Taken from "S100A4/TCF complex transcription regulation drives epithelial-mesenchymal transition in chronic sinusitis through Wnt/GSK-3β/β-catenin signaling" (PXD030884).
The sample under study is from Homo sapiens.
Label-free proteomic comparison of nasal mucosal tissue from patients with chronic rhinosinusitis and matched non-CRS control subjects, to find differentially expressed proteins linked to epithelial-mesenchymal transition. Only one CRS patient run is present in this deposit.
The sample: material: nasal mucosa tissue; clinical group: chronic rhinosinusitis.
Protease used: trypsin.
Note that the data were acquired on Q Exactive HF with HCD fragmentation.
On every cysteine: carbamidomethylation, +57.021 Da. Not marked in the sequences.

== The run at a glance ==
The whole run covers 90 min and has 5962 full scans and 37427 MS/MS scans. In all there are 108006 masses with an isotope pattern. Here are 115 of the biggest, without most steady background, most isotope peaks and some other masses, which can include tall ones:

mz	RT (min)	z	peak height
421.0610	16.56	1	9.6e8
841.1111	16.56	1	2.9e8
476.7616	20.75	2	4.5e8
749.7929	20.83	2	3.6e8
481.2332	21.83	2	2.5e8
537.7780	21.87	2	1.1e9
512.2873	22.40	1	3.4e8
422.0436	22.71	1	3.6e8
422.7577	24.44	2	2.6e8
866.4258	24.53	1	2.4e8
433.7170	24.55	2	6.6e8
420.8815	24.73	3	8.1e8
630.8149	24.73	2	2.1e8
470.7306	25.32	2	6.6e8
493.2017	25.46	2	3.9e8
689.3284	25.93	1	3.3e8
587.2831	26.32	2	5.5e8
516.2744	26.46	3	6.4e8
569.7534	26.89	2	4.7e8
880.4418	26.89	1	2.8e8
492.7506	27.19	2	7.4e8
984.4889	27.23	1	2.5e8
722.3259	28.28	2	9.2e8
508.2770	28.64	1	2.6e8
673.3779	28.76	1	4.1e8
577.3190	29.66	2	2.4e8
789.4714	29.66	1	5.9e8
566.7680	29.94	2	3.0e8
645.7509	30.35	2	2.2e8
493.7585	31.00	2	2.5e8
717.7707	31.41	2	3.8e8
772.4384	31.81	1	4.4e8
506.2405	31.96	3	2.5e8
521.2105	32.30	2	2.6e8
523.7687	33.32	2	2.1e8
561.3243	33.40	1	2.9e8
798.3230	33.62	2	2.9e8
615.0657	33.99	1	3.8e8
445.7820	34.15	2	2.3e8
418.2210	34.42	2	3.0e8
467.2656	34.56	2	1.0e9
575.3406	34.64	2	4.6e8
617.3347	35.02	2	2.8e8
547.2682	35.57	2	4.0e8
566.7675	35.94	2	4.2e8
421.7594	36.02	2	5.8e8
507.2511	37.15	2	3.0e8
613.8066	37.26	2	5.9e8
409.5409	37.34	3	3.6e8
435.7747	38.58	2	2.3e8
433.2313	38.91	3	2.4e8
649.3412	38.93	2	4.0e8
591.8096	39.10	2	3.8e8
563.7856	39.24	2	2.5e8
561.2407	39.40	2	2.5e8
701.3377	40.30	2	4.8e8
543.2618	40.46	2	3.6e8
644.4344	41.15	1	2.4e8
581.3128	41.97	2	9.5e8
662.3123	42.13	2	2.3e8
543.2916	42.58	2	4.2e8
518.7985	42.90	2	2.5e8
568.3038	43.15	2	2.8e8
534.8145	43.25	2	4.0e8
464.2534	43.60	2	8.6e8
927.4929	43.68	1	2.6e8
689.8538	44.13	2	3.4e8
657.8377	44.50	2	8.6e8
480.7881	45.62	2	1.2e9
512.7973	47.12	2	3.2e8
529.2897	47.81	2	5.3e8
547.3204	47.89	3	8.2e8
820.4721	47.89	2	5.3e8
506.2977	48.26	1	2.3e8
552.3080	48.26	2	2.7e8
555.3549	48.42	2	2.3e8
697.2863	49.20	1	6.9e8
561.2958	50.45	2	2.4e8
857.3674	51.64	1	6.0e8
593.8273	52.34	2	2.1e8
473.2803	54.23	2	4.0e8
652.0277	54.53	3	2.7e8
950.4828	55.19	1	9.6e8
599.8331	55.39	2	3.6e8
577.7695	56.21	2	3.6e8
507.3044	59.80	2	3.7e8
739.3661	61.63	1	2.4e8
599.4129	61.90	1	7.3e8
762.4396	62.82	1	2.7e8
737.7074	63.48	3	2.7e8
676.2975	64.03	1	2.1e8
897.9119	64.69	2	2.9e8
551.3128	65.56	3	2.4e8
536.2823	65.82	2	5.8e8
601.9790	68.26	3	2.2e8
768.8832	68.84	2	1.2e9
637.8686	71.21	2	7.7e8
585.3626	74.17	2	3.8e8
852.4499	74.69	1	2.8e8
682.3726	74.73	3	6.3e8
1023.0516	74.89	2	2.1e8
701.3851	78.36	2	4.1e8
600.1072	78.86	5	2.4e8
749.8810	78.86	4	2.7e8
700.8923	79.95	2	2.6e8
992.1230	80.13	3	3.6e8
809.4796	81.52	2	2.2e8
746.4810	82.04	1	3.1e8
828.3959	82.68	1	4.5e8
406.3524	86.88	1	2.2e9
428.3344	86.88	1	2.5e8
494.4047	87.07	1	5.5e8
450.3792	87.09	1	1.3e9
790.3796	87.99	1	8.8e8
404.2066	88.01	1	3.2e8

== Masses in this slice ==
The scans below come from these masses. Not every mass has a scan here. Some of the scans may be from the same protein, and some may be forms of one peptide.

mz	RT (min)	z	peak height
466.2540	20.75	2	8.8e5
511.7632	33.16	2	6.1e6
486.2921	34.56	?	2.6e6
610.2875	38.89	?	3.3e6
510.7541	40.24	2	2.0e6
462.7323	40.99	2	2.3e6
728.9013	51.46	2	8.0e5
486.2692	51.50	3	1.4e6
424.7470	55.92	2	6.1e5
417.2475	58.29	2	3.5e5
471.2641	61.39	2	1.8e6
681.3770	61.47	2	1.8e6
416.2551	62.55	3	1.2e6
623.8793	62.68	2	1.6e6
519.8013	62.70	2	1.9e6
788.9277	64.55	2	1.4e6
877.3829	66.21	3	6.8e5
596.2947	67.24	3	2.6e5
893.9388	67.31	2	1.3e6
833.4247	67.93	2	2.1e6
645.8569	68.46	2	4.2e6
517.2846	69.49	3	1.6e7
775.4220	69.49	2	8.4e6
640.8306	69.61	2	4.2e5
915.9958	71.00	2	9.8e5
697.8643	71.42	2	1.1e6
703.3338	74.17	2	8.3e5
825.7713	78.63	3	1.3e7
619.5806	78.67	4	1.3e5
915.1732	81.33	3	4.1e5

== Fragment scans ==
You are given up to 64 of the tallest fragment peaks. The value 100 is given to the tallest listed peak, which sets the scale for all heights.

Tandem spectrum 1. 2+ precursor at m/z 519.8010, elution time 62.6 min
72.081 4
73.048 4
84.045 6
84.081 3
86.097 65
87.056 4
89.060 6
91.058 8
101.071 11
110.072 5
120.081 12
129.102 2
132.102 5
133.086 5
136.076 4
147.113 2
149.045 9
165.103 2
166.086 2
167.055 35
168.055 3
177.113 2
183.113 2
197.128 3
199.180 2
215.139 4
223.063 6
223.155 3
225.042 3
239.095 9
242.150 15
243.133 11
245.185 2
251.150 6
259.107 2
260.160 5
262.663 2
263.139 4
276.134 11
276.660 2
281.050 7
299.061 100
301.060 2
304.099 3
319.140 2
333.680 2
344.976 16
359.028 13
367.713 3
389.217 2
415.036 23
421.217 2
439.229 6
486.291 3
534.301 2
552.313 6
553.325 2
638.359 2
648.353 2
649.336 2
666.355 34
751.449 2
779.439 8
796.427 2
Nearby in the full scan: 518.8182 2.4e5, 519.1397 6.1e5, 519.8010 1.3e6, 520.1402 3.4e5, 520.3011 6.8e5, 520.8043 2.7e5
Fragment ions: 132.102 is y1 +L, 260.160 is y2 +Q, 251.150 is b2 +HI, 439.229 is b4 +ST, 552.313 is b5 +L, 276.660 is b5 2+, 666.355 is b6 +N, 333.680 is b6 2+, 779.439 is b7 +I, 242.150 is y2-H2O, 243.133 is y2-NH3, 421.217 is b4-H2O, 534.301 is b5-H2O, 223.155 is a2, 638.359 is a6, 751.449 is a7, 84.045 is imm(Q-NH3), 86.097 is imm(L/I), 87.056 is imm(N), 101.071 is imm(Q), 110.072 is imm(H)
Candidates, best first:
  HISTLNIQL (confidence 0.99)
Source protein: Myosin-11 (MYH11, P35749)

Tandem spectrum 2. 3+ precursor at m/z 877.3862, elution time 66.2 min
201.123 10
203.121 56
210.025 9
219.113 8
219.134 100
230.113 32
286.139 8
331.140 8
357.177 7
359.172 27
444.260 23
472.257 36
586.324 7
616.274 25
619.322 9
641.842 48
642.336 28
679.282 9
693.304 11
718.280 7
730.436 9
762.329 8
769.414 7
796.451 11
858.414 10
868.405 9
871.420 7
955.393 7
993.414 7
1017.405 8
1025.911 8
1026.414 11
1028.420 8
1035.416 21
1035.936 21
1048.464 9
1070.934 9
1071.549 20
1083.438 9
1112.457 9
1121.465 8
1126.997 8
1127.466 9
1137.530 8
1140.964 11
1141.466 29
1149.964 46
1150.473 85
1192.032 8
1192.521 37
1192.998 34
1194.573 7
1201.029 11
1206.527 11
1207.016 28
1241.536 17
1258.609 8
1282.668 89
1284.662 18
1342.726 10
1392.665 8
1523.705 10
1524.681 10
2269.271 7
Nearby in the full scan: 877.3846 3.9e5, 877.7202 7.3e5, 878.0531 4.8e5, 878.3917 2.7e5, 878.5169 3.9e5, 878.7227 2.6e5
Fragment ions: 219.134 is y2 +SL, 858.414 is y8, 359.172 is b3 +MVQ, 616.274 is b5 +EQ, 955.393 is b15 2+, 1035.416 is b16 2+ +C, 1070.934 is b17 2+ +A, 1121.465 is b18 2+ +T, 1149.964 is b19 2+ +G, 1206.527 is b20 2+ +I, 201.123 is y2-H2O, 1127.466 is y19-H2O 2+, 1026.414 is b16-H2O 2+, 1112.457 is b18-H2O 2+, 1140.964 is b19-H2O 2+, 1141.466 is b19-NH3 2+, 1241.536 is b21-NH3 2+, 203.121 is a2, 230.113 is int ATG, 357.177 is int VQE, 1150.473 is b19 2+ M+1
Candidates, best first:
  MVQEQCCHSQLEELHCATGISL (confidence 0.90)
Source protein: Fibulin-1 (FBLN1, P23142)

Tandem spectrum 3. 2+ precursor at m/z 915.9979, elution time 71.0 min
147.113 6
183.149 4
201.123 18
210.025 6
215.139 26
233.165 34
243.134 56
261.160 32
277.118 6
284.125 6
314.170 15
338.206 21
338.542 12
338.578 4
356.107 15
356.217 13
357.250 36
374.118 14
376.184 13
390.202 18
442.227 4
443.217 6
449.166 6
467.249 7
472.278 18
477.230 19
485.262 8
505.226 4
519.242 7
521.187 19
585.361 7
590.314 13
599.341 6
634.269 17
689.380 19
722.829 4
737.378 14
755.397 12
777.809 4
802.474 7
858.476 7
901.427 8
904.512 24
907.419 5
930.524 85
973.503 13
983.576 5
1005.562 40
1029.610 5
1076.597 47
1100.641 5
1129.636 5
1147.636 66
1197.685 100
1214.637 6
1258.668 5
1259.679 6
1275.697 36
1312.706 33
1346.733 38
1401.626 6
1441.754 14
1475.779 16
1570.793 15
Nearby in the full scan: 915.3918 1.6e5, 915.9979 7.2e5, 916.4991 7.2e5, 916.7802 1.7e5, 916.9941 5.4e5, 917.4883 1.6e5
Fragment ions: 147.113 is y1 +K, 357.250 is y3 +PI, 472.278 is y4 +D, 585.361 is y5 +I, 904.512 is y8 +GYV, 1005.562 is y9 +T, 1076.597 is y10 +A, 1147.636 is y11 +A, 1275.697 is y12 +Q, 1346.733 is y13 +A, 1475.779 is y14 +E, 243.134 is b2 +EL, 356.217 is b3 +L, 485.262 is b4 +E, 755.397 is b7 +AQA, 1129.636 is y11-H2O, 1258.668 is y12-NH3, 338.206 is b3-H2O, 467.249 is b4-H2O, 737.378 is b7-H2O, 215.139 is a2, 314.170 is int LEA, 442.227 is int LEAQ, 1259.679 is y12-NH3 M+1
Candidates, best first:
  ELLEAQAATGYVIDPIK (confidence 0.99)
Source protein: Plectin (PLEC, Q15149)

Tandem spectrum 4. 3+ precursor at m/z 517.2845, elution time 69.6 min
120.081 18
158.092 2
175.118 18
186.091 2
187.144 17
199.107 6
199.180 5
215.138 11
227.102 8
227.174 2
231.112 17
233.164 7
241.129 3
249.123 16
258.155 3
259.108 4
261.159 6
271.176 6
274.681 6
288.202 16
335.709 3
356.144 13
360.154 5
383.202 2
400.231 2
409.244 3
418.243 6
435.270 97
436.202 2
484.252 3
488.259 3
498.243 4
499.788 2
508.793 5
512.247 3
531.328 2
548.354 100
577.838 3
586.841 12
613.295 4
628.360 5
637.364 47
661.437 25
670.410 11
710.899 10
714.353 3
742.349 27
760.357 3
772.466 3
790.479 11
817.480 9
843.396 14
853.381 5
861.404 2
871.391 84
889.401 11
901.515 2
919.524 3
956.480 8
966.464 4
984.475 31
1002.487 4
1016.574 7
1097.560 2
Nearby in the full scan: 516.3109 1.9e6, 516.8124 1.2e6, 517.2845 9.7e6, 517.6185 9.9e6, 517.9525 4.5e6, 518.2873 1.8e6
Fragment ions: 175.118 is y1 +R, 288.202 is y2 +L, 435.270 is y3 +F, 548.354 is y4 +I, 274.681 is y4 2+, 661.437 is y5 +I, 790.479 is y6 +E, 919.524 is y7 +E, 1016.574 is y8 +P, 508.793 is y8 2+, 586.841 is y9 2+ +R, 637.364 is y10 2+ +T, 710.899 is y11 2+ +F, 760.357 is b6, 889.401 is b7 +E, 1002.487 is b8 +I, 158.092 is y1-NH3, 271.176 is y2-NH3, 418.243 is y3-NH3, 531.328 is y4-NH3, 772.466 is y6-H2O, 901.515 is y7-H2O, 499.788 is y8-H2O 2+, 577.838 is y9-H2O 2+, 628.360 is y10-H2O 2+, 259.108 is b2-H2O, 360.154 is b3-H2O, 742.349 is b6-H2O, 871.391 is b7-H2O, 436.202 is b7-H2O 2+, 984.475 is b8-H2O, 1097.560 is b9-H2O, 249.123 is a2, 861.404 is a7, 199.107 is int PE-CO, 199.180 is int II-CO, 227.102 is int PE, 227.174 is int II, 233.164 is int IF-CO, 258.155 is int TR, 261.159 is int IF, 356.144 is int PEE, 383.202 is int RPE, 484.252 is int TRPE, 512.247 is int RPEE, 120.081 is imm(F)
Candidates, best first:
  EFTRPEEIIFLR (confidence 0.99)
Source protein: Fibulin-1 (FBLN1, P23142)

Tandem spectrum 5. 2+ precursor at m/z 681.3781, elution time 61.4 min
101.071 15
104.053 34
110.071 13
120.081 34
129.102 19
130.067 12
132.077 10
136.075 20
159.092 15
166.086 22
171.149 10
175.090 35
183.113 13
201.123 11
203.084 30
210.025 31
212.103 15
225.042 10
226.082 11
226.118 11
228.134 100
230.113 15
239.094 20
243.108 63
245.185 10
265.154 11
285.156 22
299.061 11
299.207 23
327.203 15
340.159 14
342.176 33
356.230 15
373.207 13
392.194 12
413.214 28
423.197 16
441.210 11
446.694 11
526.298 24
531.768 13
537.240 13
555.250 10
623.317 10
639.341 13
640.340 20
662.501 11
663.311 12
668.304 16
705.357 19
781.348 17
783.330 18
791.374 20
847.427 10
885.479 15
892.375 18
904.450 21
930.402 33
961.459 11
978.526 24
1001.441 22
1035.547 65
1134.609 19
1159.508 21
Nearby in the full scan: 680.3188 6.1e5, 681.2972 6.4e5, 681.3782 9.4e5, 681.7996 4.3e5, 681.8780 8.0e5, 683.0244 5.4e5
Fragment ions: 245.185 is y2 +LL, 639.341 is y5 +HEQ, 978.526 is y8 +PEL, 1035.547 is y9 +G, 1134.609 is y10 +V, 228.134 is b3 +AGV, 327.203 is b4 +V, 101.071 is a2, 299.207 is a4, 110.071 is imm(H)
Candidates, best first:
  AGVVGPELHEQLL (confidence 0.60)
Source protein: Plectin (PLEC, Q15149), if the peptide is right

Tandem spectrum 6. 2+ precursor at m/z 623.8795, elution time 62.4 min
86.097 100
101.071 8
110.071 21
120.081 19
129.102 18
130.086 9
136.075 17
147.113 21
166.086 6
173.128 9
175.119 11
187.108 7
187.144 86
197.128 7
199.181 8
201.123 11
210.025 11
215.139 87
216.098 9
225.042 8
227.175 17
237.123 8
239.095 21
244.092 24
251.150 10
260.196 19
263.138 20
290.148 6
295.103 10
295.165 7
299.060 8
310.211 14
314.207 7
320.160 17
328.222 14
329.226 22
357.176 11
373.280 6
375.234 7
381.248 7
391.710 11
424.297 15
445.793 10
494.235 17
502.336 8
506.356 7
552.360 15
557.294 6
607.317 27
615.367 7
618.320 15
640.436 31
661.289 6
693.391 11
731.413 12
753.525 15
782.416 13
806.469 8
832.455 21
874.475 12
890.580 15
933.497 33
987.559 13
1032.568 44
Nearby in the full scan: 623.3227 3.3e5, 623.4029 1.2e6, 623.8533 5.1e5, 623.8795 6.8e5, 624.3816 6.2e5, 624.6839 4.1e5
Fragment ions: 147.113 is y1 +K, 260.196 is y2 +L, 373.280 is y3 +I, 640.436 is y6 +PAV, 753.525 is y7 +L, 890.580 is y8 +H, 445.793 is y8 2+, 502.336 is y9 2+ +L, 244.092 is b2 +NE, 357.176 is b3 +L, 494.235 is b4 +H, 607.317 is b5 +L, 874.475 is b8 +PAV, 987.559 is b9 +I, 129.102 is y1-H2O, 130.086 is y1-NH3, 216.098 is a2, 615.367 is precursor-NH3 2+, 381.248 is int LPAV, 86.097 is imm(L/I), 110.071 is imm(H)
Candidates, best first:
  NELHLPAVILK (confidence 0.99)
Source protein: Rho GTPase-activating protein 1 (ARHGAP1, Q07960)

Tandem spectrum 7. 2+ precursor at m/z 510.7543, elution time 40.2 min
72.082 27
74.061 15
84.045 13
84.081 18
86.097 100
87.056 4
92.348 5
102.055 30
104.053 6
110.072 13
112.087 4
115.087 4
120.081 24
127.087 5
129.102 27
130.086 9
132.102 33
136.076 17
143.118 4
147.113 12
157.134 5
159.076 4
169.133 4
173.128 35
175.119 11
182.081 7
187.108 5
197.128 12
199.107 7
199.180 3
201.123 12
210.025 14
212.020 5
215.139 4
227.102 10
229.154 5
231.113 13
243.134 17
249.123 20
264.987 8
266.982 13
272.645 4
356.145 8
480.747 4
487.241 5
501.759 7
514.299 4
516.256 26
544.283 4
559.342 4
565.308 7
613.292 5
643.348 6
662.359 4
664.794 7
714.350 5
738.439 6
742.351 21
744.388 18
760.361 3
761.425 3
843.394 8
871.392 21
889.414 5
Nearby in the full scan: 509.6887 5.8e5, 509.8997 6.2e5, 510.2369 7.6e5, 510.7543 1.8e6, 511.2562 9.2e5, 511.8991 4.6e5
Compared with scan 4, the neutral mass is about 529.34 Da lighter. Shared peaks include scan 4's b6 and b7. Moved by the same mass: that scan's y5 to 132.102 (y1 here), y8 to 487.241 (y4 here).
Fragment ions: 132.102 is y1 +I, 487.241 is y4 +PEE, 643.348 is y5 +R, 744.388 is y6 +T, 760.361 is b6, 889.414 is b7 +E, 243.134 is y2-H2O, 516.256 is b4-H2O, 742.351 is b6-H2O, 871.392 is b7-H2O, 102.055 is a1, 249.123 is a2, 199.107 is int PE-CO, 227.102 is int PE, 356.145 is int PEE, 74.061 is imm(T), 84.045 is imm(E-H2O), 86.097 is imm(L/I), 112.087 is imm(R-NH3), 120.081 is imm(F)
Candidates, best first:
  EFTRPEEI (confidence 0.99)
Source protein: Fibulin-1 (FBLN1, P23142)

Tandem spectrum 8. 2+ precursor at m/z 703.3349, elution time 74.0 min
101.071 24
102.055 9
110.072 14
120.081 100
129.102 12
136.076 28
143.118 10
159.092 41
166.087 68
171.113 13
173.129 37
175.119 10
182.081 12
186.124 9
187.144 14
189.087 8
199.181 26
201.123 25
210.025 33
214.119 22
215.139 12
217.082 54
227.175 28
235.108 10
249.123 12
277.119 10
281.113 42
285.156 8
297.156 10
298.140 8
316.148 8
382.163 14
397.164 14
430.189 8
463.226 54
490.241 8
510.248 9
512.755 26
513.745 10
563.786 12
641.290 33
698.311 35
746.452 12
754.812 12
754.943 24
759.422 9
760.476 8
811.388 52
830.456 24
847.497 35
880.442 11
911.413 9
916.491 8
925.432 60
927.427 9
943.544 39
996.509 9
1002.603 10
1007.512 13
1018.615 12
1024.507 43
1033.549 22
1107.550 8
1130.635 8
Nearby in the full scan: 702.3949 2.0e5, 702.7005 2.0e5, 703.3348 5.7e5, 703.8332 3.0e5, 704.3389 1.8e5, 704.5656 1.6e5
Fragment ions: 166.087 is y1 +F, 281.113 is y2 +D, 382.163 is y3 +T, 397.164 is b3 +VCH, 510.248 is b4 +L, 641.290 is b5 +M, 698.311 is b6 +G, 811.388 is b7 +I, 925.432 is b8 +N, 463.226 is b8 2+, 1024.507 is b9 +V, 512.755 is b9 2+, 1107.550 is b10-H2O, 996.509 is a9, 143.118 is int GI-CO, 171.113 is int GI, 173.129 is int VT-CO, 186.124 is int NV-CO, 189.087 is int TD-CO, 201.123 is int VT, 214.119 is int NV, 217.082 is int TD, 285.156 is int GIN, 298.140 is int VTD-H2O, 316.148 is int VTD, 110.072 is imm(H), 120.081 is imm(F)
Candidates, best first:
  VCHLMGINVTDF (confidence 0.99)
Source protein: Myosin-11 (MYH11, P35749)

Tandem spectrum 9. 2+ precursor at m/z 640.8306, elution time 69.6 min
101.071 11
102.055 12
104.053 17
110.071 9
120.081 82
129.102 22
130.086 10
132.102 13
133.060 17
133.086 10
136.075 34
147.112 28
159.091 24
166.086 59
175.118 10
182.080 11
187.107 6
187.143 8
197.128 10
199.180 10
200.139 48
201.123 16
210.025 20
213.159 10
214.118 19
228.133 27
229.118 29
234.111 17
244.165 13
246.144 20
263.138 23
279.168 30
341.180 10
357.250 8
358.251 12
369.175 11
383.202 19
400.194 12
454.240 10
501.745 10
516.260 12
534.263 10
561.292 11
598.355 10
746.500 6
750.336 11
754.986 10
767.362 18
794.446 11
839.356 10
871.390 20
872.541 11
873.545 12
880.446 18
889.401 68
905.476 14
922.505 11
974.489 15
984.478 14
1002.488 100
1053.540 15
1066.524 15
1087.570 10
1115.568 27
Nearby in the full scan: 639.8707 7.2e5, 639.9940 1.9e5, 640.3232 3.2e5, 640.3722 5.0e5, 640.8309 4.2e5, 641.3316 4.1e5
Against scan 4, this peptide measures about 269.19 Da lighter. Recurring here: scan 4's b7 and b8. Shifted by that mass: scan 4's y3 to 166.086 (y1 here), y4 to 279.168 (y2 here).
Fragment ions: 166.086 is y1 +F, 279.168 is y2 +I, 534.263 is b4, 889.401 is b7 +PEE, 1002.488 is b8 +I, 501.745 is b8 2+, 1115.568 is b9 +I, 516.260 is b4-H2O, 871.390 is b7-H2O, 984.478 is b8-H2O, 102.055 is a1, 974.489 is a8, 1087.570 is a9, 383.202 is int RPE, 120.081 is imm(F)
Candidates, best first:
  EFTRPEEIIF (confidence 0.70)
Source protein: Fibulin-1 (FBLN1, P23142), if the peptide is right

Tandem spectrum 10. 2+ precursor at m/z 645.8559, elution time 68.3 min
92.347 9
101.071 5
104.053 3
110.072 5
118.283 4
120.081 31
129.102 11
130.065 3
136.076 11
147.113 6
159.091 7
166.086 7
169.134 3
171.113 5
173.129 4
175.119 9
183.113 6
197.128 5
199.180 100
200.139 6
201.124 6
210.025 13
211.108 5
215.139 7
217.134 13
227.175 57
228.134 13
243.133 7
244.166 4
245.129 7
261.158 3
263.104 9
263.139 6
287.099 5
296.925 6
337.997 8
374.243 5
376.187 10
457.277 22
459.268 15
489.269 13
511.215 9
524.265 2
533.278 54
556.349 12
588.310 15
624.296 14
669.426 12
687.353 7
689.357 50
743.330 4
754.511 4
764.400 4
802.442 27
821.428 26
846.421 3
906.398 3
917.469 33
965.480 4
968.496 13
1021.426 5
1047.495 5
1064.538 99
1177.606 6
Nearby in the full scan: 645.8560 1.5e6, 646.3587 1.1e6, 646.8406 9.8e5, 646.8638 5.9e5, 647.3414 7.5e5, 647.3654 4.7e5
Fragment ions: 175.119 is y1 +R, 459.268 is y4 +GNL, 588.310 is y5 +E, 689.357 is y6 +T, 802.442 is y7 +I, 917.469 is y8 +D, 1064.538 is y9 +F, 227.175 is b2 +II, 374.243 is b3 +F, 489.269 is b4 +D, 524.265 is y9-NH3 2+, 199.180 is a2, 197.128 is int IT-H2O, 200.139 is int NL-CO, 215.139 is int IT, 228.134 is int NL, 261.158 is int IF, 263.104 is int FD, 376.187 is int IFD, 120.081 is imm(F)
Candidates, best first:
  IIFDITEGNLR (confidence 0.99)
Source protein: Fibulin-1 (FBLN1, P23142)

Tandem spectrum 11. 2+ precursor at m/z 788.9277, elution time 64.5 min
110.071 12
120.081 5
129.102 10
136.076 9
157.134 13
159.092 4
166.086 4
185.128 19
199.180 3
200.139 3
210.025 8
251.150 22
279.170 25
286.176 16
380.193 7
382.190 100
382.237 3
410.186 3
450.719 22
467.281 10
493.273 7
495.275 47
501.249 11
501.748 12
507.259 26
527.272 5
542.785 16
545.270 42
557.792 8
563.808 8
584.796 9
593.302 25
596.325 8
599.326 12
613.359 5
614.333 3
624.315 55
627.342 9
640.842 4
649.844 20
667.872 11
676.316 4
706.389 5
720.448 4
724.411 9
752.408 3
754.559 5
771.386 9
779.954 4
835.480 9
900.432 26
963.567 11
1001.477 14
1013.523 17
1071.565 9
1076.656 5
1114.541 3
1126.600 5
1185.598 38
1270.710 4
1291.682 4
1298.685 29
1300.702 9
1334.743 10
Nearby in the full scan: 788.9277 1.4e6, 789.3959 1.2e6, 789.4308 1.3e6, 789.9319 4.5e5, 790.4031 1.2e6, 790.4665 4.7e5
Fragment ions: 166.086 is y1 +F, 279.170 is y2 +I, 1291.682 is y12, 185.128 is b2 +AI, 286.176 is b3 +T, 1071.565 is b11, 1185.598 is b12 +N, 593.302 is b12 2+, 1298.685 is b13 +I, 649.844 is b13 2+, 706.389 is b14 2+ +I, 599.326 is b6-H2O, 527.272 is b11-H2O 2+, 584.796 is b12-NH3 2+, 640.842 is b13-H2O 2+, 157.134 is a2, 110.071 is imm(H), 120.081 is imm(F)
Candidates, best first:
  AITPPHPASQANIIF (confidence 0.65)
Source protein: Fibulin-1 (FBLN1, P23142), if the peptide is right

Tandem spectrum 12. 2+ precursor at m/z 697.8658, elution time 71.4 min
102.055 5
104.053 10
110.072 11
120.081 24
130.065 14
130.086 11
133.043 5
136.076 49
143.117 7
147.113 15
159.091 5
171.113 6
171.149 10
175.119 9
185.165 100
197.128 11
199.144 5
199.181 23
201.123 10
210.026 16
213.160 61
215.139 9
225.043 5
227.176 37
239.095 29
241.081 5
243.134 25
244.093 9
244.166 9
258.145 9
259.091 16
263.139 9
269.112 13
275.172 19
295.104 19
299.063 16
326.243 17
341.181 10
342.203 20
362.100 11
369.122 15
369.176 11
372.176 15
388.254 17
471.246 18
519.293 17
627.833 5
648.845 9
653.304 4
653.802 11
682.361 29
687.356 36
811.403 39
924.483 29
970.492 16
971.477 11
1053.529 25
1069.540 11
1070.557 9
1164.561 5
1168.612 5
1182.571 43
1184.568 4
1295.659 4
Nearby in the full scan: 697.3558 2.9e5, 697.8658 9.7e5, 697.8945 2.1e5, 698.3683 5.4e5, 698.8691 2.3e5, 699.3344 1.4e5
Fragment ions: 147.113 is y1 +K, 275.172 is y2 +Q, 388.254 is y3 +I, 519.293 is y4 +M, 682.361 is y5 +Y, 811.403 is y6 +E, 924.483 is y7 +I, 1053.529 is y8 +E, 1182.571 is y9 +E, 1295.659 is y10 +L, 213.160 is b2 +VL, 342.203 is b3 +E, 471.246 is b4 +E, 130.086 is y1-NH3, 258.145 is y2-NH3, 1164.561 is y9-H2O, 185.165 is a2, 215.139 is int LE-CO, 241.081 is int EE-H2O, 243.134 is int LE, 259.091 is int EE, 372.176 is int LEE, 102.055 is imm(E), 104.053 is imm(M), 136.076 is imm(Y)
Candidates, best first:
  VLEEIEYMIQK (confidence 0.99)
Source protein: Aldehyde dehydrogenase, dimeric NADP-preferring (ALDH3A1, P30838)

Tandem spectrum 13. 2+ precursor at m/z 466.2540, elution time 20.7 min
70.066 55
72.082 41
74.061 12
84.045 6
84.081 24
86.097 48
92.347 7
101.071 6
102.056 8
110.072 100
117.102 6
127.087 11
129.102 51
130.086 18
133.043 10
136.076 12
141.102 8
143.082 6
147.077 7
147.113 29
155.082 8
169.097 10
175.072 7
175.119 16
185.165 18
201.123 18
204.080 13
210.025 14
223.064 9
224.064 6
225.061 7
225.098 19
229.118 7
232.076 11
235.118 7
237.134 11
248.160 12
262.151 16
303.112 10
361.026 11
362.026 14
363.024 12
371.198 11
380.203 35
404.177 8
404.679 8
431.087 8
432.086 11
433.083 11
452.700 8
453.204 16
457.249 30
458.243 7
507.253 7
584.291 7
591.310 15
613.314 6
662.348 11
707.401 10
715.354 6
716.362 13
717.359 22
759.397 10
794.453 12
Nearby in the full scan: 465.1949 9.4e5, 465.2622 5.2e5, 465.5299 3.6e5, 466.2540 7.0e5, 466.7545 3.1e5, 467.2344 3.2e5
Fragment ions: 147.113 is y1 +K, 248.160 is y2 +T, 707.401 is y7, 794.453 is y8 +S, 225.098 is b2 +HS, 613.314 is b6, 129.102 is y1-H2O, 130.086 is y1-NH3, 457.249 is precursor-H2O 2+, 72.082 is imm(V), 74.061 is imm(T), 84.081 is imm(K-NH3), 110.072 is imm(H)
Candidates, best first:
  HSFVAAATK (confidence 0.75)
Source protein: Plectin (PLEC, Q15149), if the peptide is right

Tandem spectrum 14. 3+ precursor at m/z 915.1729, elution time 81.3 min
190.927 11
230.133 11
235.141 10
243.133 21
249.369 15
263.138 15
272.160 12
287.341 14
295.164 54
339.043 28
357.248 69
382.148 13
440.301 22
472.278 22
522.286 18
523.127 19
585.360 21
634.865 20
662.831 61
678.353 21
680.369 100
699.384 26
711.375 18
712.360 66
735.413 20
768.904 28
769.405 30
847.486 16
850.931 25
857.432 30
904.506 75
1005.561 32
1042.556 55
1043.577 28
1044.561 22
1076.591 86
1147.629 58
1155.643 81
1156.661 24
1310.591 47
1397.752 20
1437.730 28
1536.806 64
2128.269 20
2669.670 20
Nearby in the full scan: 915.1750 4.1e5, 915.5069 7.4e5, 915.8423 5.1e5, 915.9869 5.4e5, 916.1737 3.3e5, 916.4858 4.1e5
Relative to scan 3, the neutral mass is about 912.52 Da heavier. Shared peaks include scan 3's y3, y4, y5, y8, y9, y10 and y11. Moved by the same mass: that scan's b2 to 1155.643 (b11 here), b4 to 1397.752 (b13 here).
Fragment ions: 357.248 is y3 +PIK, 472.278 is y4 +D, 585.360 is y5 +I, 847.486 is y7 +YV, 904.506 is y8 +G, 1005.561 is y9 +T, 1076.591 is y10 +A, 1147.629 is y11 +A, 440.301 is b4, 1042.556 is b10, 1155.643 is b11 +L, 634.865 is b12 2+ +L, 1397.752 is b13 +E, 699.384 is b13 2+, 235.141 is int YV-CO, 243.133 is int EL, 263.138 is int YV
Candidates, best first:
  GIIRPGTAFELLEAQAATGYVIDPIK (confidence 0.99)
Source protein: Plectin (PLEC, Q15149)

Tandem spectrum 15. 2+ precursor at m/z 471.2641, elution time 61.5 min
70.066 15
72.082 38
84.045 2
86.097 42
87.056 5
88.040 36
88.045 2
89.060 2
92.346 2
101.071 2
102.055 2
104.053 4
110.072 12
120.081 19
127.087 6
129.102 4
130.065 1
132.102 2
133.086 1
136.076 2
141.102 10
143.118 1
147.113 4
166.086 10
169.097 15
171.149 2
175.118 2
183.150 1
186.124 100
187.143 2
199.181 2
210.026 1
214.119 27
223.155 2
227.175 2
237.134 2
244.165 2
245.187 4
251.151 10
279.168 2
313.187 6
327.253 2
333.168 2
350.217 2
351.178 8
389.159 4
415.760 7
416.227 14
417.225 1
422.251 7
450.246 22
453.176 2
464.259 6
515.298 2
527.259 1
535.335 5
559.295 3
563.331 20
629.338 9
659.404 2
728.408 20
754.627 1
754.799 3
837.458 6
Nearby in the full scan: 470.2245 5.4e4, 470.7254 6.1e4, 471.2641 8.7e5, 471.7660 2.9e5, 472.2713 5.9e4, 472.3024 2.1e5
Fragment ions: 166.086 is y1 +F, 279.168 is y2 +I, 416.227 is y3 +H, 515.298 is y4 +V, 629.338 is y5 +N, 728.408 is y6 +V, 214.119 is b2 +NV, 313.187 is b3 +V, 87.056 is a1, 186.124 is a2, 223.155 is int HI-CO, 237.134 is int VH, 251.151 is int HI, 350.217 is int VHI, 351.178 is int NVH, 450.246 is int VNVH, 464.259 is int NVHI, 72.082 is imm(V), 86.097 is imm(L/I), 110.072 is imm(H), 120.081 is imm(F)
Candidates, best first:
  NVVNVHIF (confidence 0.99)
Source protein: Fibulin-1 (FBLN1, P23142)

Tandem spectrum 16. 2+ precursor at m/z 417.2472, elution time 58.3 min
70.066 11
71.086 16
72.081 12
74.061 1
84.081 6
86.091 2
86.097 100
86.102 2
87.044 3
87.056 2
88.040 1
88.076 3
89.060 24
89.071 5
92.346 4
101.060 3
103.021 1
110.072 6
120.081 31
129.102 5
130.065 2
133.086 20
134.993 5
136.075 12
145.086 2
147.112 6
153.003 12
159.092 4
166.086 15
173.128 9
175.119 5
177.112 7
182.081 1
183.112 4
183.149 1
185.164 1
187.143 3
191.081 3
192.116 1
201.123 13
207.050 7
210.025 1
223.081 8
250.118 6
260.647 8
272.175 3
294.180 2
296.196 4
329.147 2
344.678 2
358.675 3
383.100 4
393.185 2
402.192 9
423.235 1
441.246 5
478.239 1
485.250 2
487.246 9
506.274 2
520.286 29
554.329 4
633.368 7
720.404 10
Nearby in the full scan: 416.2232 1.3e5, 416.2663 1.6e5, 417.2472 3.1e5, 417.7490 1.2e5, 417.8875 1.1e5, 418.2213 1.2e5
Fragment ions: 175.119 is y1 +R, 423.235 is y3 +TF, 520.286 is y4 +P, 260.647 is y4 2+, 633.368 is y5 +L, 720.404 is y6 +S, 201.123 is b2 +IS, 183.112 is b2-H2O, 296.196 is b3-H2O, 173.128 is a2, 70.066 is imm(P), 74.061 is imm(T), 86.097 is imm(L/I), 120.081 is imm(F)
Candidates, best first:
  ISLPTFR (confidence 0.98)
Source protein: Fibulin-1 (FBLN1, P23142)

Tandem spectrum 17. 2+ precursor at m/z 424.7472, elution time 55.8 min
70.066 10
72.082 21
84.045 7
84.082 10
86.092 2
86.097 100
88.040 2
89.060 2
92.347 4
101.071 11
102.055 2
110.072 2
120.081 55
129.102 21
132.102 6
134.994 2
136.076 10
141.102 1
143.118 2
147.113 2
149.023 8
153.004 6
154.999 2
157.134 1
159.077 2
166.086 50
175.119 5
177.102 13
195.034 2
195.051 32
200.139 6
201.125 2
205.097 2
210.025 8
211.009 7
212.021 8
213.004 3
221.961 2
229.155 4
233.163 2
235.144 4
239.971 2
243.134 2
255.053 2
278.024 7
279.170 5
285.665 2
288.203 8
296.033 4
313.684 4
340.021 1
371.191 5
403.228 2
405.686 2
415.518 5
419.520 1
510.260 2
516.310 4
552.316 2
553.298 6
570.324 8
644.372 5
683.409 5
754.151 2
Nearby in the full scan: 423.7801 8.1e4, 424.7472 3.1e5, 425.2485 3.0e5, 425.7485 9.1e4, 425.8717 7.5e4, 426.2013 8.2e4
Fragment ions: 166.086 is y1 +F, 279.170 is y2 +L, 200.139 is b2 +AK, 570.324 is b5 +LEQ, 285.665 is b5 2+, 683.409 is b6 +L, 552.316 is b5-H2O, 553.298 is b5-NH3, 243.134 is int LE, 371.191 is int LEQ, 84.045 is imm(E-H2O), 84.082 is imm(K-NH3), 86.097 is imm(L/I), 101.071 is imm(Q), 102.055 is imm(E), 120.081 is imm(F)
Candidates, best first:
  AKLEQLF (confidence 0.65)
Source protein: Plectin (PLEC, Q15149), if the peptide is right

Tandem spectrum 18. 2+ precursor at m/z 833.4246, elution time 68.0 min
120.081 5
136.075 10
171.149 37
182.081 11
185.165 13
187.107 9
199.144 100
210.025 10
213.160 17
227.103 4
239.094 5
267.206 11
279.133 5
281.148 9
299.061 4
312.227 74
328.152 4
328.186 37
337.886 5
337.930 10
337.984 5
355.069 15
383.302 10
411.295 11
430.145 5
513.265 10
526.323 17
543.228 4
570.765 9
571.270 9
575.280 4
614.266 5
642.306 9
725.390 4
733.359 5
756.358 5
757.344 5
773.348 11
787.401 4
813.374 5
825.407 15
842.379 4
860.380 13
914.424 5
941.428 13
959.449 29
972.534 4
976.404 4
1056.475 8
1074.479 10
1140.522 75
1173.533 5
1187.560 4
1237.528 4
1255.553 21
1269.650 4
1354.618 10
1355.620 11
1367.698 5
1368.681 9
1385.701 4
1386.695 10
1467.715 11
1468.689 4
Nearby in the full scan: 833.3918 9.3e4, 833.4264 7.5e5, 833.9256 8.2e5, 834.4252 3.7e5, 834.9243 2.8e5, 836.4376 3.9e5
Fragment ions: 182.081 is y1 +Y, 281.148 is y2 +V, 756.358 is y6, 813.374 is y7 +G, 914.424 is y8 +T, 1140.522 is y10 +PE, 570.765 is y10 2+, 1255.553 is y11 +D, 1354.618 is y12 +V, 199.144 is b2 +VV, 312.227 is b3 +I, 411.295 is b4 +V, 526.323 is b5 +D, 1385.701 is b13, 1237.528 is y11-H2O, 1368.681 is b13-NH3, 171.149 is a2, 383.302 is a4, 185.165 is int VI-CO, 187.107 is int SV, 213.160 is int VI, 227.103 is int PE, 328.152 is int PET, 328.186 is int IVD, 513.265 is int PETGK, 642.306 is int PETGKE, 136.075 is imm(Y), 571.270 is y10 2+ M+1, 1355.620 is y12 M+1
Candidates, best first:
  VVIVDPETGKEMSVY (confidence 0.99)
Source protein: Plectin (PLEC, Q15149)

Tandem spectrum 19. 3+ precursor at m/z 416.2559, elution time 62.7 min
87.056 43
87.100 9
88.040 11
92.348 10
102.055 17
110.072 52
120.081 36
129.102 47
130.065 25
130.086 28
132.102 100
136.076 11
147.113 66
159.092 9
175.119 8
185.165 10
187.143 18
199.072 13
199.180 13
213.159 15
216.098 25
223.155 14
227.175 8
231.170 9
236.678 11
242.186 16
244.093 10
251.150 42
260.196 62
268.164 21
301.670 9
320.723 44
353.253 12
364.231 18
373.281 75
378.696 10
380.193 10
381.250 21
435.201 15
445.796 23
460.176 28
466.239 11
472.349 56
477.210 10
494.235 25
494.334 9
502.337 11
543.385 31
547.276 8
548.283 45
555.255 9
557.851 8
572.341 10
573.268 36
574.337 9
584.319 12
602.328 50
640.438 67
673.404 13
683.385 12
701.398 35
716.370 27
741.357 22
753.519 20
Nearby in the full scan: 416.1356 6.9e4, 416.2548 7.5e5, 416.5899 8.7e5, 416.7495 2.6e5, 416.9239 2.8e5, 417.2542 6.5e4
Same neutral mass as scan 6, at another charge and at about the same time. Recurring here: that scan's b4, y1, y2, y3, y6, y7, y8 2+ and y9 2+.
Fragment ions: 147.113 is y1 +K, 260.196 is y2 +L, 373.281 is y3 +I, 187.143 is y3 2+, 472.349 is y4 +V, 236.678 is y4 2+, 543.385 is y5 +A, 640.438 is y6 +P, 320.723 is y6 2+, 753.519 is y7 +L, 445.796 is y8 2+ +H, 502.337 is y9 2+ +L, 244.093 is b2 +NE, 494.235 is b4 +LH, 129.102 is y1-H2O, 130.086 is y1-NH3, 242.186 is y2-H2O, 557.851 is y10-H2O 2+, 477.210 is b4-NH3, 87.056 is a1, 216.098 is a2, 466.239 is a4, 185.165 is int VI-CO, 199.180 is int IL-CO, 213.159 is int VI, 223.155 is int LH-CO, 227.175 is int IL, 251.150 is int LH, 268.164 is int PAV, 364.231 is int LHL, 380.193 is int ELH, 381.250 is int LPAV, 494.334 is int PAVIL, 102.055 is imm(E), 110.072 is imm(H)
Candidates, best first:
  NELHLPAVILK (confidence 0.99)
Source protein: Rho GTPase-activating protein 1 (ARHGAP1, Q07960)

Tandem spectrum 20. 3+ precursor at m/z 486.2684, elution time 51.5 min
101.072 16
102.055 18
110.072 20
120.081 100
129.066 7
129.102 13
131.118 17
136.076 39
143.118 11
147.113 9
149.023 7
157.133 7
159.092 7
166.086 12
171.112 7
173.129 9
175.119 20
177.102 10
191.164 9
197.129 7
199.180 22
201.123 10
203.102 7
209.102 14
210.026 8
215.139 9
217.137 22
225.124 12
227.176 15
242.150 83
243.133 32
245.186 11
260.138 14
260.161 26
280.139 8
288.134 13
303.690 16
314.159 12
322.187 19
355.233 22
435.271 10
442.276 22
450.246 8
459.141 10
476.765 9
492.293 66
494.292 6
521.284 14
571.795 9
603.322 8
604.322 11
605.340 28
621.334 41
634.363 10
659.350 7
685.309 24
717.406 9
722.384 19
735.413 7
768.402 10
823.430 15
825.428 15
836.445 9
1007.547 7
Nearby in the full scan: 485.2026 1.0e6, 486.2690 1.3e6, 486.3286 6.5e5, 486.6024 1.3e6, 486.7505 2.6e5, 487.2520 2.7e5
Fragment ions: 175.119 is y1 +R, 322.187 is y2 +F, 435.271 is y3 +I, 492.293 is y4 +G, 621.334 is y5 +E, 722.384 is y6 +T, 823.430 is y7 +T, 1007.547 is y9 +AL, 242.150 is b2 +LQ, 450.246 is b4 +AH, 521.284 is b5 +A, 634.363 is b6 +L, 735.413 is b7 +T, 603.322 is y5-H2O, 225.124 is b2-NH3, 717.406 is b7-H2O, 143.118 is int GI-CO, 171.112 is int GI, 197.129 is int LT-H2O, 203.102 is int TT, 209.102 is int AH, 215.139 is int LT, 280.139 is int AHA, 101.072 is imm(Q), 102.055 is imm(E), 110.072 is imm(H), 120.081 is imm(F)
Candidates, best first:
  LQAHALTTEGIFR (confidence 0.99)
Source protein: Rho GTPase-activating protein 1 (ARHGAP1, Q07960)

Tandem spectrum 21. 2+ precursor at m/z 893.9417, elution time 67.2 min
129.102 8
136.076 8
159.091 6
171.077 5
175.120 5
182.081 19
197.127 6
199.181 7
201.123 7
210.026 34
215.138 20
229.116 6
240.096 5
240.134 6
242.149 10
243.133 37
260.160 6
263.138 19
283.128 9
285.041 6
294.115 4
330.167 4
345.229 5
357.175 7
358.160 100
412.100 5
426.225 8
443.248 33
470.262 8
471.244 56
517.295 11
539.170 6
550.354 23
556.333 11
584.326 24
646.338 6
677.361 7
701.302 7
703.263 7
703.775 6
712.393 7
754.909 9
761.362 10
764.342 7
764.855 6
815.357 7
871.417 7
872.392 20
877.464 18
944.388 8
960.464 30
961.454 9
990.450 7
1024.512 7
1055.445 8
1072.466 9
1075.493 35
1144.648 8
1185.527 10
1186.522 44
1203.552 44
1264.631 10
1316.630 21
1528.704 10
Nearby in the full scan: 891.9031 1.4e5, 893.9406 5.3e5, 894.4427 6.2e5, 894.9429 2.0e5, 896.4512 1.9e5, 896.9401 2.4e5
Fragment ions: 260.160 is y2 +QL, 517.295 is y4 +KE, 646.338 is y5 +E, 761.362 is y6 +D, 960.464 is y8 +AQ, 1075.493 is y9 +D, 1203.552 is y10 +Q, 1316.630 is y11 +L, 243.133 is b2 +LE, 358.160 is b3 +D, 471.244 is b4 +L, 584.326 is b5 +L, 712.393 is b6 +Q, 242.149 is y2-H2O, 871.417 is y7-H2O, 872.392 is y7-NH3, 1185.527 is y10-H2O, 1186.522 is y10-NH3, 215.138 is a2, 330.167 is a3, 443.248 is a4, 556.333 is a5, 201.123 is int DL-CO, 229.116 is int DL, 357.175 is int LQD, 470.262 is int DLLQ
Candidates, best first:
  LEDLLQDAQDEKEQL (confidence 0.99)
Source protein: Plectin (PLEC, Q15149)

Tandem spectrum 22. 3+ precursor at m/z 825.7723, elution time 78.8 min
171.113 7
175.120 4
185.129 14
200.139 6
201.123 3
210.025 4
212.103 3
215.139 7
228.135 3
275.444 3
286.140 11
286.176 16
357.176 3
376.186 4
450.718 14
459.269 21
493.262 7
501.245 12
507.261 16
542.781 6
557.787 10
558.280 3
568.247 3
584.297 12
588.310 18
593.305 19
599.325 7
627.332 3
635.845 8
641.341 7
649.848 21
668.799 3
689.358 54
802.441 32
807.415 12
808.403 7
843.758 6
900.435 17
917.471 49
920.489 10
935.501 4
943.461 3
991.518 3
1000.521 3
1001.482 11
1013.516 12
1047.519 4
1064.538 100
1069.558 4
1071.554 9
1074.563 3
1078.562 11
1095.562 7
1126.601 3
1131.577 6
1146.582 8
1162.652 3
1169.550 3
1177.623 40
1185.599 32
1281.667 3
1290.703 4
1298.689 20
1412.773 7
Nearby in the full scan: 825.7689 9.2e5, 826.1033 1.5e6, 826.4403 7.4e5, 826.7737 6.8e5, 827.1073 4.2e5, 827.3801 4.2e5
Relative to scan 10, this peptide measures about 1184.60 Da heavier. Recurring here: that scan's y1, y4, y5, y6, y7, y8 and y9.
Fragment ions: 175.120 is y1 +R, 459.269 is y4 +GNL, 588.310 is y5 +E, 689.358 is y6 +T, 802.441 is y7 +I, 917.471 is y8 +D, 1064.538 is y9 +F, 1177.623 is y10 +I, 1290.703 is y11 +I, 1095.562 is y20 2+, 185.129 is b2 +AI, 286.176 is b3 +T, 1000.521 is b10, 1071.554 is b11 +A, 1185.599 is b12 +N, 593.305 is b12 2+, 1298.689 is b13 +I, 649.848 is b13 2+, 900.435 is y8-NH3, 450.718 is y8-NH3 2+, 1047.519 is y9-NH3, 599.325 is b6-H2O, 584.297 is b12-H2O 2+, 1281.667 is b13-NH3, 641.341 is b13-NH3 2+, 935.501 is b18-H2O 2+, 200.139 is int NI-CO, 215.139 is int IT, 228.135 is int NI, 376.186 is int IFD
Candidates, best first:
  AITPPHPASQANIIFDITEGNLR (confidence 0.99)
Source protein: Fibulin-1 (FBLN1, P23142)

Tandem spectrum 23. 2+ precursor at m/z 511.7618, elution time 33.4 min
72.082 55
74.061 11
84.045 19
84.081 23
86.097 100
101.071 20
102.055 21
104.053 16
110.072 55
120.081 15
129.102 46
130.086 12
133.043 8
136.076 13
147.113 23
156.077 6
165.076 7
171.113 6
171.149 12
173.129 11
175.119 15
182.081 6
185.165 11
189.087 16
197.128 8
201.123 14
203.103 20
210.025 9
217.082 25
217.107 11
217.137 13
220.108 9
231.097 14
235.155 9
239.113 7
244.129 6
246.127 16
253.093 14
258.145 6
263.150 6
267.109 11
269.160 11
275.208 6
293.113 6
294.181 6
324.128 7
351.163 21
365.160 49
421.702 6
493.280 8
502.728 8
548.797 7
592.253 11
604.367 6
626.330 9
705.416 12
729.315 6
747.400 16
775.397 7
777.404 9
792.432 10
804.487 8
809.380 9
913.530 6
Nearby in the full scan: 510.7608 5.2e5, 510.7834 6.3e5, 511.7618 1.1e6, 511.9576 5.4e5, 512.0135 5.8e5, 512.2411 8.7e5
Fragment ions: 147.113 is y1 +K, 294.181 is y2 +F, 792.432 is y6, 231.097 is b2 +TE, 129.102 is y1-H2O, 130.086 is y1-NH3, 775.397 is y6-NH3, 74.061 is a1, 203.103 is a2, 84.045 is imm(E-H2O), 84.081 is imm(K-NH3), 86.097 is imm(L/I), 101.071 is imm(Q), 102.055 is imm(E), 120.081 is imm(F)
Candidates, best first:
  TEQLEQFK (confidence 0.35)
Source protein: Myosin-11 (MYH11, P35749), if the peptide is right

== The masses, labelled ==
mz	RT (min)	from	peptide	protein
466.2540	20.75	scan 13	HSFVAAATK (uncertain)	PLEC, if the peptide is right
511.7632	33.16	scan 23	TEQLEQFK (only a guess)	MYH11, if the peptide is right
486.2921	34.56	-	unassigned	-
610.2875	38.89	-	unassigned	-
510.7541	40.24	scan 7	EFTRPEEI	FBLN1
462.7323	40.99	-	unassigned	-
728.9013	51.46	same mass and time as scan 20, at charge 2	LQAHALTTEGIFR	ARHGAP1
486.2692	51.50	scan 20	LQAHALTTEGIFR	ARHGAP1
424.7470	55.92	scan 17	AKLEQLF (uncertain)	PLEC, if the peptide is right
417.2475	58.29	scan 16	ISLPTFR	FBLN1
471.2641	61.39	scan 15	NVVNVHIF	FBLN1
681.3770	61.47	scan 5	AGVVGPELHEQLL (uncertain)	PLEC, if the peptide is right
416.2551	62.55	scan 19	NELHLPAVILK	ARHGAP1
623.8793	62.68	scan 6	NELHLPAVILK	ARHGAP1
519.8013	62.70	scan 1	HISTLNIQL	MYH11
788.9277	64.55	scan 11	AITPPHPASQANIIF (uncertain)	FBLN1, if the peptide is right
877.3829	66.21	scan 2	MVQEQCCHSQLEELHCATGISL	FBLN1
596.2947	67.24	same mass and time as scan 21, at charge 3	LEDLLQDAQDEKEQL	PLEC
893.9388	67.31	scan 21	LEDLLQDAQDEKEQL	PLEC
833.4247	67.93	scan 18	VVIVDPETGKEMSVY	PLEC
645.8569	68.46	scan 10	IIFDITEGNLR	FBLN1
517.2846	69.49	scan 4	EFTRPEEIIFLR	FBLN1
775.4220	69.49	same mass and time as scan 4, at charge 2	EFTRPEEIIFLR	FBLN1
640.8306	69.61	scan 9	EFTRPEEIIF (uncertain)	FBLN1, if the peptide is right
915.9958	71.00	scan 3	ELLEAQAATGYVIDPIK	PLEC
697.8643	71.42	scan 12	VLEEIEYMIQK	ALDH3A1
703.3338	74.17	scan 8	VCHLMGINVTDF	MYH11
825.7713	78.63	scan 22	AITPPHPASQANIIFDITEGNLR	FBLN1
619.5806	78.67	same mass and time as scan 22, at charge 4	AITPPHPASQANIIFDITEGNLR	FBLN1
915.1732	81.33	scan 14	GIIRPGTAFELLEAQAATGYVIDPIK	PLEC

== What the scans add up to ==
- Scans 1 and 8: 2 peptides of Myosin-11 (MYH11, P35749). These scans cover residues 381-392 and 1365-1373 of its 1972 residues. Scan 23 may belong here too.
- Scans 2, 4, 7, 10, 15, 16 and 22: 7 peptides of Fibulin-1 (FBLN1, P23142). These scans cover residues 63-84, 601-642 and 690-697 of its 703 residues. Scans 9 and 11 may belong here too.
- Scans 3, 14, 18 and 21: 4 peptides of Plectin (PLEC, Q15149). These scans cover residues 897-911, 4093-4118 and 4278-4292 of its 4684 residues. Scans 5, 13 and 17 may belong here too.
- Scans 6, 19 and 20: 2 peptides of Rho GTPase-activating protein 1 (ARHGAP1, Q07960). These scans cover residues 270-282 and 309-319 of its 439 residues.